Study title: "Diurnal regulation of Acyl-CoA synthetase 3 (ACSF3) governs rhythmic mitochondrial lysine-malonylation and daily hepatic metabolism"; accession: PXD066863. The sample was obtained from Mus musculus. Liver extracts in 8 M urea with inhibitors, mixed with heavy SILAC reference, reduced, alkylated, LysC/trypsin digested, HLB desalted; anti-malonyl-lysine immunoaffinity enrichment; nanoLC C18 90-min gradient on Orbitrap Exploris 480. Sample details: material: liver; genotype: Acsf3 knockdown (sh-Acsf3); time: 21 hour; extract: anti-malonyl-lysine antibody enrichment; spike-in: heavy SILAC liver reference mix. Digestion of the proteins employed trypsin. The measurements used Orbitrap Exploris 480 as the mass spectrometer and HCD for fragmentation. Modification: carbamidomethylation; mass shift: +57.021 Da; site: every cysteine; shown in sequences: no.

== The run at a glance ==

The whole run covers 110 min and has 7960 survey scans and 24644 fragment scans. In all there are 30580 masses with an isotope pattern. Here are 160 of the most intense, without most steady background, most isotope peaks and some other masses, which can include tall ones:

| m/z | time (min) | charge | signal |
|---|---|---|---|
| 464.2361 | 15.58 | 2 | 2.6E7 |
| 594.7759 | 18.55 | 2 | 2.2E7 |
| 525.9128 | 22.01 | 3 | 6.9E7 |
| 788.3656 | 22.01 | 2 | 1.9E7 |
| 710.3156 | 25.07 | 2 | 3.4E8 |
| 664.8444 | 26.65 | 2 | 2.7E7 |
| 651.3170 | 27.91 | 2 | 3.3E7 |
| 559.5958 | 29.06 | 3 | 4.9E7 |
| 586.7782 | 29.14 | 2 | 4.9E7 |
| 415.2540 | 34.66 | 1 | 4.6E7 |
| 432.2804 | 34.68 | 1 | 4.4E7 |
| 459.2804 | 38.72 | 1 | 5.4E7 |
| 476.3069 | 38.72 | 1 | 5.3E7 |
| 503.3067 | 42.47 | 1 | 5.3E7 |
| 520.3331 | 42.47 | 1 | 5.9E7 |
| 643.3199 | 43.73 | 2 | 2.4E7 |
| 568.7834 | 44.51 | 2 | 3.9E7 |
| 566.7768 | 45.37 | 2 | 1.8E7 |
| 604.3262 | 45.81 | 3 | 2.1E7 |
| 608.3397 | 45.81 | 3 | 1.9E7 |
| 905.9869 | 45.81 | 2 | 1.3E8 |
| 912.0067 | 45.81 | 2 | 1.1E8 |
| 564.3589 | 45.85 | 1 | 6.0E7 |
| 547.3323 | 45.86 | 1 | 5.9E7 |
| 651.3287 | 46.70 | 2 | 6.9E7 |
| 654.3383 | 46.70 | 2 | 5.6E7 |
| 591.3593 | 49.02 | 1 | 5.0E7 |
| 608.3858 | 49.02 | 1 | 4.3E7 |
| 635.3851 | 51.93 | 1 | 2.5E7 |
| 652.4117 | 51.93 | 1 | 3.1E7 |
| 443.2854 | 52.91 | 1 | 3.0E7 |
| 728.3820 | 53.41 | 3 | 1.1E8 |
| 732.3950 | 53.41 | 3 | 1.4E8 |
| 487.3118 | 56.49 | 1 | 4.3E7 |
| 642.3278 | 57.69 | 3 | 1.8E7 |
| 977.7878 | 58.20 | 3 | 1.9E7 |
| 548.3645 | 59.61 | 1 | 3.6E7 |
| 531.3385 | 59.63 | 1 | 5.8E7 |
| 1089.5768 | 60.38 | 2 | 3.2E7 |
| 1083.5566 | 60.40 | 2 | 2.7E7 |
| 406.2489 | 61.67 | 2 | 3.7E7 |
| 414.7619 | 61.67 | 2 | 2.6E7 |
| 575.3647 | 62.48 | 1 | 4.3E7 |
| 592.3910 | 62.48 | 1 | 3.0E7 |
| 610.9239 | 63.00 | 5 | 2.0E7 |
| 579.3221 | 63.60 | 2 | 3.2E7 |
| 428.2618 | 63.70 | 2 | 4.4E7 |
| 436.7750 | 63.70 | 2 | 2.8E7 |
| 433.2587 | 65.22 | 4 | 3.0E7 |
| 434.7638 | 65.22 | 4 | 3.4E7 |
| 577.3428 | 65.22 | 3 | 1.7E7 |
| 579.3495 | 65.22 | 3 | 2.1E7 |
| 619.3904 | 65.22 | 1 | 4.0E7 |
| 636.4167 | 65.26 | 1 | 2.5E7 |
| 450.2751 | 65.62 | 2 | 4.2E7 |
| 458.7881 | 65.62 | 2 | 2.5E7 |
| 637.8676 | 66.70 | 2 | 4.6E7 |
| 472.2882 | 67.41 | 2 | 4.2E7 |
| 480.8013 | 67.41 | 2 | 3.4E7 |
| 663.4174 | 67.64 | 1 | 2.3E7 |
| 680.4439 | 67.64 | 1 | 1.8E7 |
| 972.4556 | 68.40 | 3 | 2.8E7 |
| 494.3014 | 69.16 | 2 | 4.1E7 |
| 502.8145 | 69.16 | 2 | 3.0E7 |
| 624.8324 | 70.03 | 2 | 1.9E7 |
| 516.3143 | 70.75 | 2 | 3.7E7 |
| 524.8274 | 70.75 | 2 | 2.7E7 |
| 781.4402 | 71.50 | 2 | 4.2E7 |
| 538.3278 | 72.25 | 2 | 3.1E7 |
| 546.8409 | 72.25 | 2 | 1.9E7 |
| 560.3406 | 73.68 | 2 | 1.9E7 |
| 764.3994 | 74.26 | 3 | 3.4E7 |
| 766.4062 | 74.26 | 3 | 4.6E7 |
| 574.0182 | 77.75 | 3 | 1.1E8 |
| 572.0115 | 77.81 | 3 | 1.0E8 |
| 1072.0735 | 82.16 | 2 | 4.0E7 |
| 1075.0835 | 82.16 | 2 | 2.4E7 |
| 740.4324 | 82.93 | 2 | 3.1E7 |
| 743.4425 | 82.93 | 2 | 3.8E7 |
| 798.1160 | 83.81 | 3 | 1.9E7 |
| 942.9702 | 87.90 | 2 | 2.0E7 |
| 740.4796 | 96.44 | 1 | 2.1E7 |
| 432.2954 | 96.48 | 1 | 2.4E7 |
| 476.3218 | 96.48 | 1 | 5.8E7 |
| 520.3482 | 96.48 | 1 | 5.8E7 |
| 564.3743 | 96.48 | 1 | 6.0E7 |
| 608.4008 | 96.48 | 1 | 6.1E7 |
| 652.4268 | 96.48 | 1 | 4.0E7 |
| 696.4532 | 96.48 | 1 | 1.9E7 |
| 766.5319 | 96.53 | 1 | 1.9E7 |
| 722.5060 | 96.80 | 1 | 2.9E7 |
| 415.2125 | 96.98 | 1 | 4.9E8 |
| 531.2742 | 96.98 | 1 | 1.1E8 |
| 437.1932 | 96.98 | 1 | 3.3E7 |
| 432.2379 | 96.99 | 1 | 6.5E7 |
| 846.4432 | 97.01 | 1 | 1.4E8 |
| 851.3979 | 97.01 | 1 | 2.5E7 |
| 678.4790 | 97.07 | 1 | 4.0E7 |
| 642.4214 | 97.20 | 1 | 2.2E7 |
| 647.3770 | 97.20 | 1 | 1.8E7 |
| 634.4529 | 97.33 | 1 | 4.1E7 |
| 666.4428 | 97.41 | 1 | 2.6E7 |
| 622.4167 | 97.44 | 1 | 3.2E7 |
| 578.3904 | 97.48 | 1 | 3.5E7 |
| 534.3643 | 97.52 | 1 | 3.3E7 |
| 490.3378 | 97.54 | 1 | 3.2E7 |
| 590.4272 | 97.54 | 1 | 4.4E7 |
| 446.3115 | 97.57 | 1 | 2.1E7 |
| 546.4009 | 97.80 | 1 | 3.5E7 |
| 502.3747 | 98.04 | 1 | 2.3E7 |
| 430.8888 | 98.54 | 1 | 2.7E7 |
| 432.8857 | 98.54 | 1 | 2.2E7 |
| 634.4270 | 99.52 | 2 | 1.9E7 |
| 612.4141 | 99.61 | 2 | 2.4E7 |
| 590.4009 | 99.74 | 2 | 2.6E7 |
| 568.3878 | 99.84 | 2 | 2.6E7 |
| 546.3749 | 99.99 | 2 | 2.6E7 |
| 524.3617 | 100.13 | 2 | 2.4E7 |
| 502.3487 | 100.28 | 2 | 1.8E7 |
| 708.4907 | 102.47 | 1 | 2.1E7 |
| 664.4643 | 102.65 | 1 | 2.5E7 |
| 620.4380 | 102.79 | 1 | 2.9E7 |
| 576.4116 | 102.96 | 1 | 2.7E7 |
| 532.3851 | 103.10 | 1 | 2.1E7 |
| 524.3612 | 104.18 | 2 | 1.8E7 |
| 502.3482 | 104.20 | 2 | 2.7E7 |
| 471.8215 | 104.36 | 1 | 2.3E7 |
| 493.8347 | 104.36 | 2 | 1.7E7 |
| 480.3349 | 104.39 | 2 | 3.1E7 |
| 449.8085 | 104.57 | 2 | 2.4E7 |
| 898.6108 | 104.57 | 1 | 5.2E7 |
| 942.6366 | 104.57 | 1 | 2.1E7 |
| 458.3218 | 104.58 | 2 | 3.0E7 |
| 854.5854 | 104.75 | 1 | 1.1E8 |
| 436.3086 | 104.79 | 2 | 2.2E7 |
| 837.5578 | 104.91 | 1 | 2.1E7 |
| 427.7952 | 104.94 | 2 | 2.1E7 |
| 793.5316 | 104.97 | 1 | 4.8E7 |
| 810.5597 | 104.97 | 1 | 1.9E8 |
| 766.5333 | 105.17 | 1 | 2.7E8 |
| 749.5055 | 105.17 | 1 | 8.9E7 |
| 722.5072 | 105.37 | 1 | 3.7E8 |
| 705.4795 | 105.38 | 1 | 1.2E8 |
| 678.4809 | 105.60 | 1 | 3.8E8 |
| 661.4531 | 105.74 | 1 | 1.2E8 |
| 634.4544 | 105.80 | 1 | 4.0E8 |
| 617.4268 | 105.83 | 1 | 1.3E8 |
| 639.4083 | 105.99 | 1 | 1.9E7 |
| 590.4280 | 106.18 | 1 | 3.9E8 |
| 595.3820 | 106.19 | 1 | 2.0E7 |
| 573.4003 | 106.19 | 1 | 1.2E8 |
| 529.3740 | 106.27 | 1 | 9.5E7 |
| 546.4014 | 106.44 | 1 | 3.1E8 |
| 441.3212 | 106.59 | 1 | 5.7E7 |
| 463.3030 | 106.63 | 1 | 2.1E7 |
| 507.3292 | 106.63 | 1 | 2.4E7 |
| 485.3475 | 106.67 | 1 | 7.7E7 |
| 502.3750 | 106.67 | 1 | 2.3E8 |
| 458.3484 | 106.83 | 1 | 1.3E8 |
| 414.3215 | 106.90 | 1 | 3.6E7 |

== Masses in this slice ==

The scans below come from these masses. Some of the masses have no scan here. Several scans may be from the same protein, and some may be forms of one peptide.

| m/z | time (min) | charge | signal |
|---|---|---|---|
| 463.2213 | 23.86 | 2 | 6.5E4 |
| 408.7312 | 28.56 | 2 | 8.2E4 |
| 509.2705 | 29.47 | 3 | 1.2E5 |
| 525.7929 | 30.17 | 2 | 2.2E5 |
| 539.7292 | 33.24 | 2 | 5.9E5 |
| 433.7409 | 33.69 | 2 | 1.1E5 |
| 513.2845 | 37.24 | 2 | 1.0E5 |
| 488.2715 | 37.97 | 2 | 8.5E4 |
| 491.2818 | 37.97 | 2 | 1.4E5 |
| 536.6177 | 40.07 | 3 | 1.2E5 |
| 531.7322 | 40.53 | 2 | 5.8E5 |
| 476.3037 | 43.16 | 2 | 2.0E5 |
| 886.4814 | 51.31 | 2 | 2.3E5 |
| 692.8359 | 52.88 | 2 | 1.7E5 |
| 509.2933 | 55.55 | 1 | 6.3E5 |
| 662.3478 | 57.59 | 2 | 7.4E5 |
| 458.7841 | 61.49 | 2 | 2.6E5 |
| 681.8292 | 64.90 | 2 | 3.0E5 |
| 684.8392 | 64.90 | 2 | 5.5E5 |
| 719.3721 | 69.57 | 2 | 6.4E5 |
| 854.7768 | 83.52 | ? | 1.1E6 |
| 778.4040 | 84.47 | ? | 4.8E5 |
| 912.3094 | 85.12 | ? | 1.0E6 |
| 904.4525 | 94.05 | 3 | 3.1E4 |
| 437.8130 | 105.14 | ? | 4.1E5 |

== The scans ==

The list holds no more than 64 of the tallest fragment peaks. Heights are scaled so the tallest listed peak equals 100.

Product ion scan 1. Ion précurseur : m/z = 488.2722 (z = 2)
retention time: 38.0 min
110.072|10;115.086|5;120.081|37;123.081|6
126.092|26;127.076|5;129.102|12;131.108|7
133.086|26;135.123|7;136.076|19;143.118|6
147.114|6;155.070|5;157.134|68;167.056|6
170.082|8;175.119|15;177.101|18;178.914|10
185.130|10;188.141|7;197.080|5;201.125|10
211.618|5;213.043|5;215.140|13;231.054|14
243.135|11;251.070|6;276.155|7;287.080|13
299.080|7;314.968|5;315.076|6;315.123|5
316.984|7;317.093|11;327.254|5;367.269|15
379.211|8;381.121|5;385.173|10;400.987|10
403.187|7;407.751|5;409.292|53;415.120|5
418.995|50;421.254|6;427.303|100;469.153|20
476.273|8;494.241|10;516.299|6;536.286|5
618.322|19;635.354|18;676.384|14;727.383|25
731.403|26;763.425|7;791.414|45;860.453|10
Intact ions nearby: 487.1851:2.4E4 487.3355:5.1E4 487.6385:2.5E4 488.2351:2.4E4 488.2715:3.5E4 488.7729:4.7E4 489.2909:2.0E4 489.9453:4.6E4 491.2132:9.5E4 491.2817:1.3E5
Assignment: AIDSLSIEK
P(correct): 0.99
Fragment annotation: 129.102 y(1)-H2O | 147.114 y(1) | 157.134 a(2) | 185.130 b(2) | 276.155 y(2) | 476.273 y(4) | 676.384 y(6) | 791.414 y(7)

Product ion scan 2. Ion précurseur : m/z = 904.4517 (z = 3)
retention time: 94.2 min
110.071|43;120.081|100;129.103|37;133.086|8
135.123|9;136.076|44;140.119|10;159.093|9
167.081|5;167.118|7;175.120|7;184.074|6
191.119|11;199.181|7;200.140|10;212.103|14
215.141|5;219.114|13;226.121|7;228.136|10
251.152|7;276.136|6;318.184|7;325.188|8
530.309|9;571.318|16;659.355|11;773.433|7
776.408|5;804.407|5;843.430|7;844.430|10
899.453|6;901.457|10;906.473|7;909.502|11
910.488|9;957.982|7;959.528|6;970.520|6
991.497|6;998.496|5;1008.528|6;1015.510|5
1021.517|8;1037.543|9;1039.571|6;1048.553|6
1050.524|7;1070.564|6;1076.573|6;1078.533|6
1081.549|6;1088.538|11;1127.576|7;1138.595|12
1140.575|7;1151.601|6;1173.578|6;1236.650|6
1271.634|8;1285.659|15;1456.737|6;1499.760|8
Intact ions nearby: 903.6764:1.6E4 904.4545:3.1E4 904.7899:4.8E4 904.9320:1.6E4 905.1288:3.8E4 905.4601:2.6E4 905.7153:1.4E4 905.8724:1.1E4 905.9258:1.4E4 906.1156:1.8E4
Assignment: FAFGLFDLDWDVFTQHIEGAINR
P(correct): 0.99
Fragment annotation: 110.071 Imm-H | 120.081 Imm-F | 159.093 Imm-W | 175.120 y(1) | 191.119 a(2) | 200.140 internal-IN-CO | 219.114 b(2) | 228.136 internal-IN | 251.152 internal-HI | 276.136 internal-AFG | 318.184 internal-FGL | 530.309 y(5) | 659.355 y(6) | 843.430 y(14)^2 | 909.502 y(8) | 1037.543 y(9) | 1088.538 y(18)^2 | 1138.595 y(10) | 1173.578 y(20)^2 | 1285.659 y(11) | 1499.760 y(13)

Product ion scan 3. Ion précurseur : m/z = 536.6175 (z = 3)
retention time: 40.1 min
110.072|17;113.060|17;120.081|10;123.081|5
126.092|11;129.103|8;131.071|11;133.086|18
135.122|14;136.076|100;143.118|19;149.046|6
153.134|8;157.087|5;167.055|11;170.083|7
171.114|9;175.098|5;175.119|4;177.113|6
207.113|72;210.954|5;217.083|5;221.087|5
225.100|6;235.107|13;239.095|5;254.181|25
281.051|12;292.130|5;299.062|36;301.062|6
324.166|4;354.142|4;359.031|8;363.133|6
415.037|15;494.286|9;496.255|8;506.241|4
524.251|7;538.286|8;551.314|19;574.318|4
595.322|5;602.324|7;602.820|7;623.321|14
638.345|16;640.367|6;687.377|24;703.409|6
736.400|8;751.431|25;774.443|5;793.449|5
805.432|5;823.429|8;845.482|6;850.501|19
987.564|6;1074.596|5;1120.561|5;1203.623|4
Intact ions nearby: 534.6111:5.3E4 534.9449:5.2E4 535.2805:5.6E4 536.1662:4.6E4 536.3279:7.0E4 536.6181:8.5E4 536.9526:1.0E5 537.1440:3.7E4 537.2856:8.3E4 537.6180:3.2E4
Assignment: AYGIESHVLSPAETK[+6.0201]
P(correct): 0.99
Fragment annotation: 110.072 Imm-H | 135.122 y(1)-H2O | 136.076 Imm-Y | 143.118 internal-GI-CO | 153.134 y(1) | 171.114 internal-GI | 207.113 a(2) | 217.083 internal-ES | 225.100 internal-SH | 235.107 b(2) | 254.181 y(2) | 292.130 b(3) | 324.166 internal-SHV | 354.142 internal-ESH | 494.286 y(9)^2 | 551.314 y(5) | 602.324 y(11)^2 | 638.345 y(6) | 687.377 y(13)^2 | 751.431 y(7) | 850.501 y(8) | 987.564 y(9) | 1074.596 y(10) | 1203.623 y(11)

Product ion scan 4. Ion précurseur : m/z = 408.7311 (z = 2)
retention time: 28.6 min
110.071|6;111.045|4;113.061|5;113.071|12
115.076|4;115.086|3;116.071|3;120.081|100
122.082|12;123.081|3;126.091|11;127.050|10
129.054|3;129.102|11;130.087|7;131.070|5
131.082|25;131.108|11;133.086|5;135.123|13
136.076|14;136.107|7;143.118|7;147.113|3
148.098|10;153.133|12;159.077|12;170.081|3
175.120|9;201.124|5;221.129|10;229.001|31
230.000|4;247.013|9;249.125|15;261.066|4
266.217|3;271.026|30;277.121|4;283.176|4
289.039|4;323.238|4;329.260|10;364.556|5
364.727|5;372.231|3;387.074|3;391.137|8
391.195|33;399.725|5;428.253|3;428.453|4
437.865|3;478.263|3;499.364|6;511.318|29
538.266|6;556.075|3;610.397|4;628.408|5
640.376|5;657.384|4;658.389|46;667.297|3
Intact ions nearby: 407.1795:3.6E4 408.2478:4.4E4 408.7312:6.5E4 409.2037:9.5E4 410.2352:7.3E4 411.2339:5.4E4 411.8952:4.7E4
Assignment: GTFTSGLK[+6.0201]
P(correct): 0.99
Fragment annotation: 120.081 Imm-F | 131.082 a(2) | 135.123 y(1)-H2O | 136.107 y(1)-NH3 | 153.133 y(1) | 159.077 b(2) | 266.217 y(2) | 323.238 y(3) | 399.725 precursor-H2O^2 | 511.318 y(5) | 640.376 y(6)-H2O | 658.389 y(6)

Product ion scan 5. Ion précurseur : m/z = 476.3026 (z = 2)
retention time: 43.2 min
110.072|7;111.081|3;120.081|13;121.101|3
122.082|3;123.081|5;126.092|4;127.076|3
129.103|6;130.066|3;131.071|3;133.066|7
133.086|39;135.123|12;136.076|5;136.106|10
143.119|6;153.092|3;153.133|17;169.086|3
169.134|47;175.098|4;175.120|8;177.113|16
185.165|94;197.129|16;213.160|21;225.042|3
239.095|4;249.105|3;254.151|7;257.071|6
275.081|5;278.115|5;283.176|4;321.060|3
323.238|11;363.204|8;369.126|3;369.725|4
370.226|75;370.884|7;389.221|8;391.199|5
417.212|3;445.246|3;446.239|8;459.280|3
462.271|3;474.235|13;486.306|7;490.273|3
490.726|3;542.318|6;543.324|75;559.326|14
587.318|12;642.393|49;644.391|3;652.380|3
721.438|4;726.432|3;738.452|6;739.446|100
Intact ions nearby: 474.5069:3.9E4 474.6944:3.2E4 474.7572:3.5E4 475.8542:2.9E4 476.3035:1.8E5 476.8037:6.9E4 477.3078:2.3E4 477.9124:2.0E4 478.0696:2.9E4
Assignment: LVPVGYGIK[+6.0201]
P(correct): 0.99
Fragment annotation: 135.123 y(1)-H2O | 136.076 Imm-Y | 136.106 y(1)-NH3 | 153.133 y(1) | 169.134 internal-VP-CO | 185.165 a(2) | 197.129 internal-VP | 213.160 b(2) | 254.151 internal-PVG | 278.115 internal-GYG | 323.238 y(3) | 370.226 y(7)^2 | 391.199 internal-GYGI | 417.212 internal-PVGY | 474.235 internal-PVGYG | 486.306 y(4) | 543.324 y(5) | 587.318 internal-PVGYGI | 642.393 y(6) | 739.446 y(7)

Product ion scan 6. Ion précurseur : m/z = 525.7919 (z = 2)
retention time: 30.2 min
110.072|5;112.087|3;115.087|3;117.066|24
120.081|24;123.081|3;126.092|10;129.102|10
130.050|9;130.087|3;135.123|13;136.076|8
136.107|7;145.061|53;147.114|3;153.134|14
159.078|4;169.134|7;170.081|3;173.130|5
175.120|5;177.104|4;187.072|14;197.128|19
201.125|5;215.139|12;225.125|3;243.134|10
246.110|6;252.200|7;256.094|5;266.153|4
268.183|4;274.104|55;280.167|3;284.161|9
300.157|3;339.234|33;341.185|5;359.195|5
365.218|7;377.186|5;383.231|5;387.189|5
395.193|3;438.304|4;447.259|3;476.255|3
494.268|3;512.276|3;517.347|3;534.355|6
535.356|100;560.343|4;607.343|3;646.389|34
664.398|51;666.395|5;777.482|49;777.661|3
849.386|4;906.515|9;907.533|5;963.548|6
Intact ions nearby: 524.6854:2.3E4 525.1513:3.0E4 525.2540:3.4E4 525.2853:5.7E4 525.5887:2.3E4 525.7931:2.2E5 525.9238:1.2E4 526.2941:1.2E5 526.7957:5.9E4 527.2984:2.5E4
Assignment: SGEIEPVSVK[+6.0201]
P(correct): 0.99
Fragment annotation: 117.066 a(2) | 135.123 y(1)-H2O | 136.107 y(1)-NH3 | 145.061 b(2) | 153.134 y(1) | 159.078 internal-GE-CO | 169.134 internal-PV-CO | 187.072 internal-GE | 197.128 internal-PV | 215.139 internal-EI-CO | 225.125 internal-EI-H2O | 243.134 internal-EI | 246.110 a(3) | 252.200 y(2) | 256.094 b(3)-H2O | 268.183 y(5)^2 | 274.104 b(3) | 284.161 internal-PVS | 300.157 internal-GEI | 339.234 y(3) | 359.195 a(4) | 383.231 internal-PVSV | 387.189 b(4) | 438.304 y(4) | 517.347 y(5)-H2O | 535.356 y(5) | 646.389 y(6)-H2O | 664.398 y(6) | 777.482 y(7) | 963.548 y(9)

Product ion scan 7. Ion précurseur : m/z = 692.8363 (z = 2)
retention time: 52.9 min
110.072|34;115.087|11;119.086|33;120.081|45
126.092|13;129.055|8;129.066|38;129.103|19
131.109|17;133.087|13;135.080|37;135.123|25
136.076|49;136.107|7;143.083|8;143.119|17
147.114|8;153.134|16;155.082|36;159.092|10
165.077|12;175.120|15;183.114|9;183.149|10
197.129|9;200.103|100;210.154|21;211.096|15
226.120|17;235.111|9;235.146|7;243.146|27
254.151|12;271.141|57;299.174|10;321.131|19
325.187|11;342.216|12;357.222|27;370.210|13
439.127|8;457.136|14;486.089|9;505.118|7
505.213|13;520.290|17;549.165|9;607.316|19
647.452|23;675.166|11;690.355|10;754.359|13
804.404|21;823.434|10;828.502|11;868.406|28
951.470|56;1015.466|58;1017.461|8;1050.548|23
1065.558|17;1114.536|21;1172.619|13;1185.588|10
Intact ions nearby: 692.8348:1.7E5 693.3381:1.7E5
Assignment: GAAAVFNM[+15.9949]SYFGK[+6.0201]
P(correct): 0.99
Fragment annotation: 115.087 internal-AA-CO | 120.081 Imm-F | 129.066 b(2) | 135.123 y(1)-H2O | 136.076 Imm-Y | 136.107 y(1)-NH3 | 143.083 internal-AA | 153.134 y(1) | 200.103 b(3) | 210.154 y(2) | 243.146 a(4) | 271.141 b(4) | 342.216 a(5) | 357.222 y(3) | 370.210 b(5) | 520.290 y(4) | 607.316 y(5) | 690.355 y(6)-CH4SO | 754.359 y(6) | 804.404 y(7)-CH4SO | 868.406 y(7) | 951.470 y(8)-CH4SO | 1015.466 y(8) | 1114.536 y(9) | 1185.588 y(10)

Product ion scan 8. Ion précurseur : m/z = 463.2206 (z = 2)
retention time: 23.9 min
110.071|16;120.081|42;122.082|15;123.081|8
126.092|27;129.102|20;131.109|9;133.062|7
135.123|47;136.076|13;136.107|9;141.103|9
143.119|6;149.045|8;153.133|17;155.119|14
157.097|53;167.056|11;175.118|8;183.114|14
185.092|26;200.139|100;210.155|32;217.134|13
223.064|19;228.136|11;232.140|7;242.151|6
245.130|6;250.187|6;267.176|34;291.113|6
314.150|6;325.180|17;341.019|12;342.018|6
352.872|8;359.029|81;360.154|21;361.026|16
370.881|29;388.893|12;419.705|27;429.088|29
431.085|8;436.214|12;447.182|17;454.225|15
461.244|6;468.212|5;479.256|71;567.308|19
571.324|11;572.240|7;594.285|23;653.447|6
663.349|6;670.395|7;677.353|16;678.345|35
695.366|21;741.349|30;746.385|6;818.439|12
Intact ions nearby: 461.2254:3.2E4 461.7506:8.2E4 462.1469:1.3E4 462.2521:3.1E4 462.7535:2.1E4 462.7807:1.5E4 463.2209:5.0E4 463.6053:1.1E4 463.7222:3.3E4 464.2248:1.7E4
Assignment: SPFDPDNK[+6.0201]
P(correct): 0.99
Fragment annotation: 120.081 Imm-F | 135.123 y(1)-H2O | 136.107 y(1)-NH3 | 153.133 y(1) | 157.097 a(2) | 185.092 b(2) | 267.176 y(2) | 314.150 b(3)-H2O | 360.154 internal-PFD | 419.705 y(7)^2 | 447.182 b(4) | 461.244 y(4)-H2O | 479.256 y(4) | 594.285 y(5) | 741.349 y(6)

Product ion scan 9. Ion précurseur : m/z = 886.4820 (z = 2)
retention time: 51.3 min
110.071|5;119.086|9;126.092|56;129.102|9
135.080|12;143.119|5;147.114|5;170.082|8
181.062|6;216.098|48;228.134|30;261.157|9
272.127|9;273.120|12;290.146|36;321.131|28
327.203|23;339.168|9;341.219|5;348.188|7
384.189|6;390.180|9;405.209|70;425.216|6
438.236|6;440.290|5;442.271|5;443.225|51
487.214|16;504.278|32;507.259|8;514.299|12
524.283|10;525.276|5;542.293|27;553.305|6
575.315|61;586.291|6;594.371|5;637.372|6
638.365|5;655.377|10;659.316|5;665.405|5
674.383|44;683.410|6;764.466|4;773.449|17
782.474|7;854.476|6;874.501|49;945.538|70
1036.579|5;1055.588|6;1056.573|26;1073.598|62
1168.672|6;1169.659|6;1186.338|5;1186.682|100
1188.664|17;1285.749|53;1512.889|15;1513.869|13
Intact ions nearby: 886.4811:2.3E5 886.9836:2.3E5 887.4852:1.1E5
Assignment: SQGK[+86.0004]VLQATVVAVGSGGK
P(correct): 0.99
Fragment annotation: 129.102 y(1)-H2O | 147.114 y(1) | 216.098 b(2) | 228.134 internal-AVG | 261.157 y(3) | 273.120 b(3) | 327.203 internal-VAVG | 341.219 internal-VLQ | 348.188 y(4) | 405.209 y(5) | 487.214 b(4) | 504.278 y(6) | 575.315 y(7) | 674.383 y(8) | 773.449 y(9) | 874.501 y(10) | 945.538 y(11) | 1055.588 y(12)-H2O | 1056.573 y(12)-NH3 | 1073.598 y(12) | 1168.672 y(13)-H2O | 1169.659 y(13)-NH3 | 1186.682 y(13) | 1285.749 y(14)

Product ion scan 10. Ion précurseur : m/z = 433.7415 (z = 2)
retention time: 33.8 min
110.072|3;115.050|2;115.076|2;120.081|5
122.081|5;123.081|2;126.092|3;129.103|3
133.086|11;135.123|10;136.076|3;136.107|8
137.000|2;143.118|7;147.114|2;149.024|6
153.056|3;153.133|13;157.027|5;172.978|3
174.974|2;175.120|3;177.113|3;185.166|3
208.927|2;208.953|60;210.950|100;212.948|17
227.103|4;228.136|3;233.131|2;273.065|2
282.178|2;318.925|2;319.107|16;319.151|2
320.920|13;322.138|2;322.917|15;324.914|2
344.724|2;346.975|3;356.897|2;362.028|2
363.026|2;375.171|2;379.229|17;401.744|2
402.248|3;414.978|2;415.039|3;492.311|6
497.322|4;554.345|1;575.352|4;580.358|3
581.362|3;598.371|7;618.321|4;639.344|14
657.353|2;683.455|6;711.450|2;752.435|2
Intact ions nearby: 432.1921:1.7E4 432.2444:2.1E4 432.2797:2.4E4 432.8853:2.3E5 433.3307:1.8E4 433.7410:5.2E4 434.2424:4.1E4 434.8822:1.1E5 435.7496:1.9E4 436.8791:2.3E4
Assignment: GGIM[+15.9949]LPEK[+6.0201]
P(correct): 0.99
Fragment annotation: 115.050 b(2) | 135.123 y(1)-H2O | 136.107 y(1)-NH3 | 153.133 y(1) | 228.136 b(3) | 282.178 y(2) | 375.171 b(4) | 379.229 y(3) | 401.744 precursor-CH4SO^2 | 492.311 y(4) | 575.352 y(5)-CH4SO | 639.344 y(5) | 752.435 y(6)

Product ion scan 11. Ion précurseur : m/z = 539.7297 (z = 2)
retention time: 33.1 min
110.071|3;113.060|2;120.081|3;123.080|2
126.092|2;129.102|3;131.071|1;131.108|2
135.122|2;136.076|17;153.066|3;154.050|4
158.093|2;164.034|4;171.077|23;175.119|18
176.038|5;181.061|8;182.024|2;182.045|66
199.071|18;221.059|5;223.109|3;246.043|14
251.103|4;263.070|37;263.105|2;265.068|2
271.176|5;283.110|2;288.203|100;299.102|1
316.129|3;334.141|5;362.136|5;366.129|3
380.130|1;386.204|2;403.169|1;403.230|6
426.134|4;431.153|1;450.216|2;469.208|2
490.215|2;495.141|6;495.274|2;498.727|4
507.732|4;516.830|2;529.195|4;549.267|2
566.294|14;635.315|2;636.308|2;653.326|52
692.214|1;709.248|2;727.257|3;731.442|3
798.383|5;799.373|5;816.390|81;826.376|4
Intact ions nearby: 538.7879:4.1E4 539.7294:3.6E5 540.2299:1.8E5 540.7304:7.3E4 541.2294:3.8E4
Assignment: DM[+15.9949]YSYDIR
P(correct): 0.99
Fragment annotation: 136.076 Imm-Y | 158.093 y(1)-NH3 | 175.119 y(1) | 199.071 b(2)-CH4SO | 223.109 internal-YS-CO | 251.103 internal-YS | 263.070 b(2) | 271.176 y(2)-NH3 | 288.203 y(2) | 362.136 b(3)-CH4SO | 366.129 internal-SYD | 386.204 y(3)-NH3 | 403.230 y(3) | 426.134 b(3) | 507.732 precursor-CH4SO^2 | 529.195 internal-YSYD | 549.267 y(4)-NH3 | 566.294 y(4) | 635.315 y(5)-H2O | 653.326 y(5) | 727.257 b(6)-CH4SO | 798.383 y(6)-H2O | 816.390 y(6)

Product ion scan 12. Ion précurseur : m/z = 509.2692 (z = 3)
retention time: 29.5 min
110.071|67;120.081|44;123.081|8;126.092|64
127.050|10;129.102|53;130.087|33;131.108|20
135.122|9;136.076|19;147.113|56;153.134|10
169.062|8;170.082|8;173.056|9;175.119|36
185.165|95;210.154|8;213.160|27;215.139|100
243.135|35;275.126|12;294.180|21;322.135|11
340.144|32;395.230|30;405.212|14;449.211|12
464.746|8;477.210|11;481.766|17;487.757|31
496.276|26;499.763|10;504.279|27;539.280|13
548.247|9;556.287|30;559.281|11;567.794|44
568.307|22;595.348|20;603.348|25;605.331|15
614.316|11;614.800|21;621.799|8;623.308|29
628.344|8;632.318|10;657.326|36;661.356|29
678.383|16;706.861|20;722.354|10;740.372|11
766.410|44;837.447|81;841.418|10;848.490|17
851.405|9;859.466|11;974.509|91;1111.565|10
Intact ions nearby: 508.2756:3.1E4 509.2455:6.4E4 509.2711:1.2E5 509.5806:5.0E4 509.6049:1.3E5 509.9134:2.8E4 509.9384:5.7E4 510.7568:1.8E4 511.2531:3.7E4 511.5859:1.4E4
Assignment: LVAMHHAYVVTER
P(correct): 0.99
Fragment annotation: 110.071 Imm-H | 136.076 Imm-Y | 175.119 y(1) | 185.165 a(2) | 213.160 b(2) | 275.126 internal-HH | 340.144 internal-AMH | 405.212 y(3) | 487.757 y(8)^2 | 504.279 y(4) | 556.287 y(9)^2 | 603.348 y(5) | 657.326 y(11)^2 | 706.861 y(12)^2 | 766.410 y(6) | 837.447 y(7) | 974.509 y(8) | 1111.565 y(9)

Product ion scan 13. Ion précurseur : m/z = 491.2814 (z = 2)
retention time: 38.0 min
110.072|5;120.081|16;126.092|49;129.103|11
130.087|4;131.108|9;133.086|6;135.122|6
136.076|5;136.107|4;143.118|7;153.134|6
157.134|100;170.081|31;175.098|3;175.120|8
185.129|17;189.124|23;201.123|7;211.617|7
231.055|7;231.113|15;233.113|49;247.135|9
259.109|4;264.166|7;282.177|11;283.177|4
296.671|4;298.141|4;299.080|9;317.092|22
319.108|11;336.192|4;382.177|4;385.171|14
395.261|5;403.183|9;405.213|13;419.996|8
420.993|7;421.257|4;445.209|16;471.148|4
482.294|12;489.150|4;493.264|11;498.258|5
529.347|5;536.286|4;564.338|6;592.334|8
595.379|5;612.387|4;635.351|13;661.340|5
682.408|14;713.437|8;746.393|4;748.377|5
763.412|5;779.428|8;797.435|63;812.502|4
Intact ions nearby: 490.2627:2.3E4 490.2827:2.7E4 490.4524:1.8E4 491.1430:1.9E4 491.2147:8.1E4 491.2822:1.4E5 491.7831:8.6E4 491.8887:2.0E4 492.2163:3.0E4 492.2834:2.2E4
Relative to scan 1, the neutral mass is about 6.02 Da heavier. Shared peaks include scan 1's b(2). Moved by the same mass: that scan's y(1) to 153.134, y(2) to 282.177, y(4) to 482.294, y(6) to 682.408, y(7) to 797.435.
Assignment: AIDSLSIEK[+6.0201]
P(correct): 0.99
Fragment annotation: 135.122 y(1)-H2O | 136.107 y(1)-NH3 | 153.134 y(1) | 157.134 a(2) | 185.129 b(2) | 264.166 y(2)-H2O | 282.177 y(2) | 395.261 y(3) | 403.183 internal-DSLS | 482.294 y(4) | 595.379 y(5) | 682.408 y(6) | 779.428 y(7)-H2O | 797.435 y(7)

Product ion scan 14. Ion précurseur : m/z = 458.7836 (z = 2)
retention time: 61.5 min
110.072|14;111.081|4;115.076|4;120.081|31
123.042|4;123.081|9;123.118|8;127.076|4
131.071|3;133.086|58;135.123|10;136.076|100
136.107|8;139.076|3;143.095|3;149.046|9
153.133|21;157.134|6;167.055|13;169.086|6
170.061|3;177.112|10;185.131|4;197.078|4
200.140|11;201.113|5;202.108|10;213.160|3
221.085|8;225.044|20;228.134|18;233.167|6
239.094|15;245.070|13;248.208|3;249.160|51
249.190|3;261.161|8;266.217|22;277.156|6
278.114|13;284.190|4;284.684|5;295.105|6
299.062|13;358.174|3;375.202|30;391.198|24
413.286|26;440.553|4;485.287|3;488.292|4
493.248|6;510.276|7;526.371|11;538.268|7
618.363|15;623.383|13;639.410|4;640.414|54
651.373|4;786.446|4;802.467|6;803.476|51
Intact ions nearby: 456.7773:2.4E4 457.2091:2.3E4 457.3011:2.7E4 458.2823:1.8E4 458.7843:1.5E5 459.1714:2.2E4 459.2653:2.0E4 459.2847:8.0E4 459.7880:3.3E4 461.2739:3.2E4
Assignment: LYNLFLK[+6.0201]
P(correct): 0.99
Fragment annotation: 120.081 Imm-F | 135.123 y(1)-H2O | 136.076 Imm-Y | 136.107 y(1)-NH3 | 153.133 y(1) | 200.140 internal-NL-CO | 228.134 internal-NL | 233.167 internal-LF-CO | 248.208 y(2)-H2O | 249.160 a(2) | 249.190 y(2)-NH3 | 261.161 internal-LF | 266.217 y(2) | 277.156 b(2) | 278.114 internal-YN | 375.202 internal-NLF | 391.198 b(3) | 413.286 y(3) | 526.371 y(4) | 538.268 internal-YNLF | 623.383 y(5)-NH3 | 640.414 y(5) | 786.446 y(6)-NH3 | 803.476 y(6)

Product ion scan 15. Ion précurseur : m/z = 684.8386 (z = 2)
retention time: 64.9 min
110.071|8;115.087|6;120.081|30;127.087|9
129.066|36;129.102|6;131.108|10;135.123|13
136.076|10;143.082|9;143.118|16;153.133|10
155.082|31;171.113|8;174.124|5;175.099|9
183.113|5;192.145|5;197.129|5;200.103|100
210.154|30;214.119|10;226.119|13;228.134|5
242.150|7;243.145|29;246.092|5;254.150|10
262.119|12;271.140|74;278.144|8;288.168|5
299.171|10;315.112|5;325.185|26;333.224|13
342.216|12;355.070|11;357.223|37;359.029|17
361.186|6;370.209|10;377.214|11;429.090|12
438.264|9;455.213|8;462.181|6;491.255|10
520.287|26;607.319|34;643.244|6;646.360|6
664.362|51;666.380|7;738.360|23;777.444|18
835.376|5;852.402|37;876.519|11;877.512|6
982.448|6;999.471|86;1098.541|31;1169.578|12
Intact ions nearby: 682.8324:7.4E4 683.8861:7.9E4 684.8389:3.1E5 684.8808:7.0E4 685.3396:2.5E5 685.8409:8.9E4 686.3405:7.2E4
Against scan 7, this peptide measures about 16.00 Da lighter. The peaks in common include scan 7's b(3), b(4), b(5), y(1), y(2), y(3), y(4) and y(5). Moved by the same mass: that scan's y(6) to 738.360, y(7) to 852.402, y(8) to 999.471, y(9) to 1098.541, y(10) to 1169.578.
Assignment: GAAAVFNMSYFGK[+6.0201]
P(correct): 0.99
Fragment annotation: 115.087 internal-AA-CO | 120.081 Imm-F | 129.066 b(2) | 135.123 y(1)-H2O | 136.076 Imm-Y | 143.082 internal-AA | 143.118 internal-AV-CO | 153.133 y(1) | 171.113 internal-AV | 192.145 y(2)-H2O | 200.103 b(3) | 210.154 y(2) | 214.119 internal-AAA | 242.150 internal-AAV | 243.145 a(4) | 246.092 internal-NM | 262.119 internal-FN | 271.140 b(4) | 342.216 a(5) | 357.223 y(3) | 361.186 internal-VFN | 370.209 b(5) | 520.287 y(4) | 607.319 y(5) | 738.360 y(6) | 835.376 y(7)-NH3 | 852.402 y(7) | 982.448 y(8)-NH3 | 999.471 y(8) | 1098.541 y(9) | 1169.578 y(10)

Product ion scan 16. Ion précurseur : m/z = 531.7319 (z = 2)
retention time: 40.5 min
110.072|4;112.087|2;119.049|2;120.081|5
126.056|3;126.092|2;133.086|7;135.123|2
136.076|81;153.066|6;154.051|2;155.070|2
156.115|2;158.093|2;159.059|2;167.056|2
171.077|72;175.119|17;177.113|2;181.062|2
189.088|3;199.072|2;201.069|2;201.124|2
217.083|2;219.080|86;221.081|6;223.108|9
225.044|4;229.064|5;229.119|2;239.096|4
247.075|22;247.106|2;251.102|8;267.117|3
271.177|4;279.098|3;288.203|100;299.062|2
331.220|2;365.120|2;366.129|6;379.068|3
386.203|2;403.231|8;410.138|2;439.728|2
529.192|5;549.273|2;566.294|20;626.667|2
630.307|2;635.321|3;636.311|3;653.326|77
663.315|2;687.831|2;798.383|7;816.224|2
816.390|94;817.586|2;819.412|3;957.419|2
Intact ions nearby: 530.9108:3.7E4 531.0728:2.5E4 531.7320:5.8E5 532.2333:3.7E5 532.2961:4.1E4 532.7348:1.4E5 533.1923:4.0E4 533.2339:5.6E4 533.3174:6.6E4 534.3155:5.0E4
Against scan 11, the neutral mass is about 16.00 Da lighter. The peaks in common include that scan's y(1), y(2), y(3), y(4), y(5) and y(6). Moved by the same mass: scan 11's b(2) to 247.075, b(3) to 410.138.
Assignment: DMYSYDIR
P(correct): 0.99
Fragment annotation: 112.087 Imm-R-NH3 | 136.076 Imm-Y | 158.093 y(1)-NH3 | 175.119 y(1) | 201.124 internal-DI-CO | 219.080 a(2) | 223.108 internal-YS-CO | 229.064 b(2)-H2O | 229.119 internal-DI | 247.075 b(2) | 251.102 internal-YS | 271.177 y(2)-NH3 | 279.098 internal-YD | 288.203 y(2) | 366.129 internal-SYD | 386.203 y(3)-NH3 | 403.231 y(3) | 410.138 b(3) | 529.192 internal-YSYD | 566.294 y(4) | 635.321 y(5)-H2O | 653.326 y(5) | 798.383 y(6)-H2O | 816.390 y(6)

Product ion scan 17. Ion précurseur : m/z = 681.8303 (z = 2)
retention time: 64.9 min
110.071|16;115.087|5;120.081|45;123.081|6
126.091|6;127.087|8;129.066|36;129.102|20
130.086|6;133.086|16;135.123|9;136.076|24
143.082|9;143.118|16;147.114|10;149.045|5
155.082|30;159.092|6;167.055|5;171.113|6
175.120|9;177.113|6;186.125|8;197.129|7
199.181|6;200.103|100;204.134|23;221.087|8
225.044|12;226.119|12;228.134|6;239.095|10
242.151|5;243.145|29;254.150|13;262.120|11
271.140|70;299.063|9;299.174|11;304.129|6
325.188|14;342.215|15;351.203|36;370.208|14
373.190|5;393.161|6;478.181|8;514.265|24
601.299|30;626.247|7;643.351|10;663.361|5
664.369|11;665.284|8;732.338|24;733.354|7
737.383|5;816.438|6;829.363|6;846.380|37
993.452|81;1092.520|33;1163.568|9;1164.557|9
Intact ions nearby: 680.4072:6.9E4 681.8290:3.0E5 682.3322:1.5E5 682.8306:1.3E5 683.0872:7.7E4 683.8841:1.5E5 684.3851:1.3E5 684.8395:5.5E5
Against scan 15, this peptide measures about 6.02 Da lighter. The peaks in common include that scan's b(2), b(3), b(4) and b(5). Shifted by that mass: scan 15's y(1) to 147.114, y(2) to 204.134, y(3) to 351.203, y(4) to 514.265, y(5) to 601.299.
Assignment: GAAAVFNMSYFGK
P(correct): 0.99
Fragment annotation: 115.087 internal-AA-CO | 120.081 Imm-F | 129.066 b(2) | 129.102 y(1)-H2O | 130.086 y(1)-NH3 | 136.076 Imm-Y | 143.082 internal-AA | 143.118 internal-AV-CO | 147.114 y(1) | 171.113 internal-AV | 186.125 y(2)-H2O | 200.103 b(3) | 204.134 y(2) | 242.151 internal-AAV | 243.145 a(4) | 262.120 internal-FN | 271.140 b(4) | 342.215 a(5) | 351.203 y(3) | 370.208 b(5) | 393.161 internal-FNM | 514.265 y(4) | 601.299 y(5) | 732.338 y(6) | 829.363 y(7)-NH3 | 846.380 y(7) | 993.452 y(8) | 1092.520 y(9)

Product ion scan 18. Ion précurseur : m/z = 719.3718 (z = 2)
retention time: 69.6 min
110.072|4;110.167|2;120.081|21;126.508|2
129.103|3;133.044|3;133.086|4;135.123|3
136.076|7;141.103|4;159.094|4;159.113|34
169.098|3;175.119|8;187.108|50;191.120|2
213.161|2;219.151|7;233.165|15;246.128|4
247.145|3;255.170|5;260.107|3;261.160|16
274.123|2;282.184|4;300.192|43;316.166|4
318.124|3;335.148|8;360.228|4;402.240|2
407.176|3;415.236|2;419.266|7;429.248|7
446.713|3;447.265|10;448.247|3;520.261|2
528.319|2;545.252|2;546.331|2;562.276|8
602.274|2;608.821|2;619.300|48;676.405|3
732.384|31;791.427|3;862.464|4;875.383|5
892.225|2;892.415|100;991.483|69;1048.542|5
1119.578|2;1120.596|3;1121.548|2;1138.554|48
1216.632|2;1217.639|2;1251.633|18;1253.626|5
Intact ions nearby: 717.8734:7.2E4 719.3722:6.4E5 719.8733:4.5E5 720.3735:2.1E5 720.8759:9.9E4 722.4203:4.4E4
Assignment: SVLFVCLGNICR
P(correct): 0.99
Fragment annotation: 120.081 Imm-F | 133.044 Imm-C(cam) | 159.113 a(2) | 169.098 b(2)-H2O | 175.119 y(1) | 187.108 b(2) | 213.161 internal-VL | 219.151 internal-FV-CO | 233.165 internal-LF-CO | 246.128 internal-CL-CO | 247.145 internal-FV | 260.107 internal-VC | 261.160 internal-LF | 274.123 internal-CL | 282.184 b(3)-H2O | 300.192 b(3) | 318.124 y(2)-NH3 | 335.148 y(2) | 360.228 internal-VLF | 407.176 internal-FVC | 419.266 a(4) | 429.248 b(4)-H2O | 446.713 y(7)^2 | 447.265 b(4) | 520.261 internal-LFVC | 528.319 b(5)-H2O | 545.252 y(4)-NH3 | 546.331 b(5) | 562.276 y(4) | 602.274 y(5)-NH3 | 619.300 y(5) | 732.384 y(6) | 875.383 y(7)-NH3 | 892.415 y(7) | 991.483 y(8) | 1138.554 y(9) | 1251.633 y(10)
Looks chimeric with: AFPAWADTSILSR [z=2] - 316.166 b(3) | 676.405 y(6) | 791.427 y(7) | 862.464 y(8) | 1048.542 y(9) | 1119.578 y(10) | 1216.632 y(11)

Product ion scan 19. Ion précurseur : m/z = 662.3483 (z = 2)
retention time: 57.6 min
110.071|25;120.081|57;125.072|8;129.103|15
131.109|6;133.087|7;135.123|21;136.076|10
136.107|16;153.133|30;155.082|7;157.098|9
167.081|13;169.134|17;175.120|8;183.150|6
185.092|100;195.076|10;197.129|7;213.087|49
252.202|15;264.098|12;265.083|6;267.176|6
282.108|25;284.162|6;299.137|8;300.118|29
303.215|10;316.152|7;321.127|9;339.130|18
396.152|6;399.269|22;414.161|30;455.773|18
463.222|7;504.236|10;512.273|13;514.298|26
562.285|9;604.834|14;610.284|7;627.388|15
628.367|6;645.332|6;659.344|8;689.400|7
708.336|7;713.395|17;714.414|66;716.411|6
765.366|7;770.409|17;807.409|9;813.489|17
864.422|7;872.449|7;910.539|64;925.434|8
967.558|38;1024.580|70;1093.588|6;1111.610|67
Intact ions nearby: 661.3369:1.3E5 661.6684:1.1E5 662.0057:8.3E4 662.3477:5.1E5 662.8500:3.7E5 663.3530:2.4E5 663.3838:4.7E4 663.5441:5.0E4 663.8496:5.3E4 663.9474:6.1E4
Assignment: DPSGGPVSLDFVK[+6.0201]
P(correct): 0.99
Fragment annotation: 120.081 Imm-F | 135.123 y(1)-H2O | 136.107 y(1)-NH3 | 153.133 y(1) | 155.082 internal-GP | 169.134 internal-PV-CO | 185.092 a(2) | 195.076 b(2)-H2O | 197.129 internal-PV | 213.087 b(2) | 252.202 y(2) | 282.108 b(3)-H2O | 284.162 internal-PVS | 299.137 internal-PSGG | 300.118 b(3) | 316.152 internal-SLD | 339.130 b(4)-H2O | 396.152 b(5)-H2O | 399.269 y(3) | 414.161 b(5) | 455.773 y(8)^2 | 463.222 internal-SLDF | 512.273 internal-PVSLD | 514.298 y(4) | 604.834 y(12)^2 | 610.284 b(7) | 627.388 y(5) | 659.344 internal-PVSLDF | 714.414 y(6) | 813.489 y(7) | 910.539 y(8) | 925.434 b(10) | 967.558 y(9) | 1024.580 y(10) | 1093.588 y(11)-H2O | 1111.610 y(11)

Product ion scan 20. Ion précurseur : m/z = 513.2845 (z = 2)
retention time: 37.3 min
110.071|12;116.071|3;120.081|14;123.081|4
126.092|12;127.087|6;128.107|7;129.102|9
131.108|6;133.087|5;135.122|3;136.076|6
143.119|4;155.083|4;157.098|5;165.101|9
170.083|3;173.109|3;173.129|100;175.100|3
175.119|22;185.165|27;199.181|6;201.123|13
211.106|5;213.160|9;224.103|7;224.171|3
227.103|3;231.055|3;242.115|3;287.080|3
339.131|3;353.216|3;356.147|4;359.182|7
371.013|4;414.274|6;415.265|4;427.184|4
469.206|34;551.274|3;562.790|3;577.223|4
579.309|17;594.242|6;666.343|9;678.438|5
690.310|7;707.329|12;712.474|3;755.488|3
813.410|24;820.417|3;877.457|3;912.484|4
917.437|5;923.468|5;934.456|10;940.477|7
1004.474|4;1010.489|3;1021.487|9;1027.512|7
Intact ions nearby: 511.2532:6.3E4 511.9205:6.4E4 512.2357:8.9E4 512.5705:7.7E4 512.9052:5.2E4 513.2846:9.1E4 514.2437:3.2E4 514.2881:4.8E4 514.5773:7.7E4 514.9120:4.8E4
Assignment: IVFSPEEAK[+6.0201]
P(correct): 0.99
Fragment annotation: 120.081 Imm-F | 135.122 y(1)-H2O | 185.165 a(2) | 213.160 b(2) | 224.171 y(2) | 353.216 y(3) | 356.147 internal-PEE | 427.184 internal-PEEA | 579.309 y(5) | 666.343 y(6) | 813.410 y(7) | 912.484 y(8)

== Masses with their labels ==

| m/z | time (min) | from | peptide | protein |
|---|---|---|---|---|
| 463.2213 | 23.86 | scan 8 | SPFDPDNK[+6.0201] | Sardh |
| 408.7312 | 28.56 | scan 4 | GTFTSGLK[+6.0201] | Sucla2 |
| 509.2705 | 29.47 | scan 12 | LVAMHHAYVVTER | Sardh |
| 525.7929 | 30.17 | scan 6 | SGEIEPVSVK[+6.0201] | Hspe1 |
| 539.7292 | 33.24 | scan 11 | DM[+15.9949]YSYDIR | Sardh |
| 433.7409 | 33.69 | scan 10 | GGIM[+15.9949]LPEK[+6.0201] | Hspe1 |
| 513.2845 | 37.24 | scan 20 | IVFSPEEAK[+6.0201] | Sucla2 |
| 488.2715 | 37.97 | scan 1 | AIDSLSIEK | Sardh |
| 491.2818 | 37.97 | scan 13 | AIDSLSIEK[+6.0201] | Sardh |
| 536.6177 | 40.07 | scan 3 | AYGIESHVLSPAETK[+6.0201] | Sardh |
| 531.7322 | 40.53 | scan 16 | DMYSYDIR | Sardh |
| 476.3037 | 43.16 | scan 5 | LVPVGYGIK[+6.0201] | Eef1b |
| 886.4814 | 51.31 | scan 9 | SQGK[+86.0004]VLQATVVAVGSGGK | Hspe1 |
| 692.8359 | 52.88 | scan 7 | GAAAVFNM[+15.9949]SYFGK[+6.0201] | Sardh |
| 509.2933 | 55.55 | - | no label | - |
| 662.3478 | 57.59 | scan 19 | DPSGGPVSLDFVK[+6.0201] | Sardh |
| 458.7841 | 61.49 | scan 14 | LYNLFLK[+6.0201] | Sucla2 |
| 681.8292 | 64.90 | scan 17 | GAAAVFNMSYFGK | Sardh |
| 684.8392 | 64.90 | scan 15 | GAAAVFNMSYFGK[+6.0201] | Sardh |
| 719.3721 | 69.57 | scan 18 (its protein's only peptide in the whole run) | SVLFVCLGNICR | Acp1 (rests on one peptide) |
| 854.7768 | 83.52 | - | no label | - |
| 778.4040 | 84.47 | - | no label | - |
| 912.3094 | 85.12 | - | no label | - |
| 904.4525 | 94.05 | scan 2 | FAFGLFDLDWDVFTQHIEGAINR | Sardh |
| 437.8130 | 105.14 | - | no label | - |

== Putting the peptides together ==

- Scans 1, 2, 3, 7, 8, 11, 12, 13, 15, 16, 17 and 19: 8 peptides of Sarcosine dehydrogenase, mitochondrial (Sardh, Q99LB7). These scans cover residues 175-189, 289-301, 346-368, 437-444, 567-579, 768-776, 873-885 and 906-913 of its 919 residues.
- Scans 4, 14 and 20: 3 peptides of Succinate--CoA ligase [ADP-forming] subunit beta, mitochondrial (Sucla2, Q9Z2I9). These scans cover residues 109-116, 121-129 and 243-249 of its 463 residues.
- Scans 6, 9 and 10: 3 peptides of 10 kDa heat shock protein, mitochondrial (Hspe1, Q64433). These scans cover residues 29-54 and 57-66 of its 102 residues.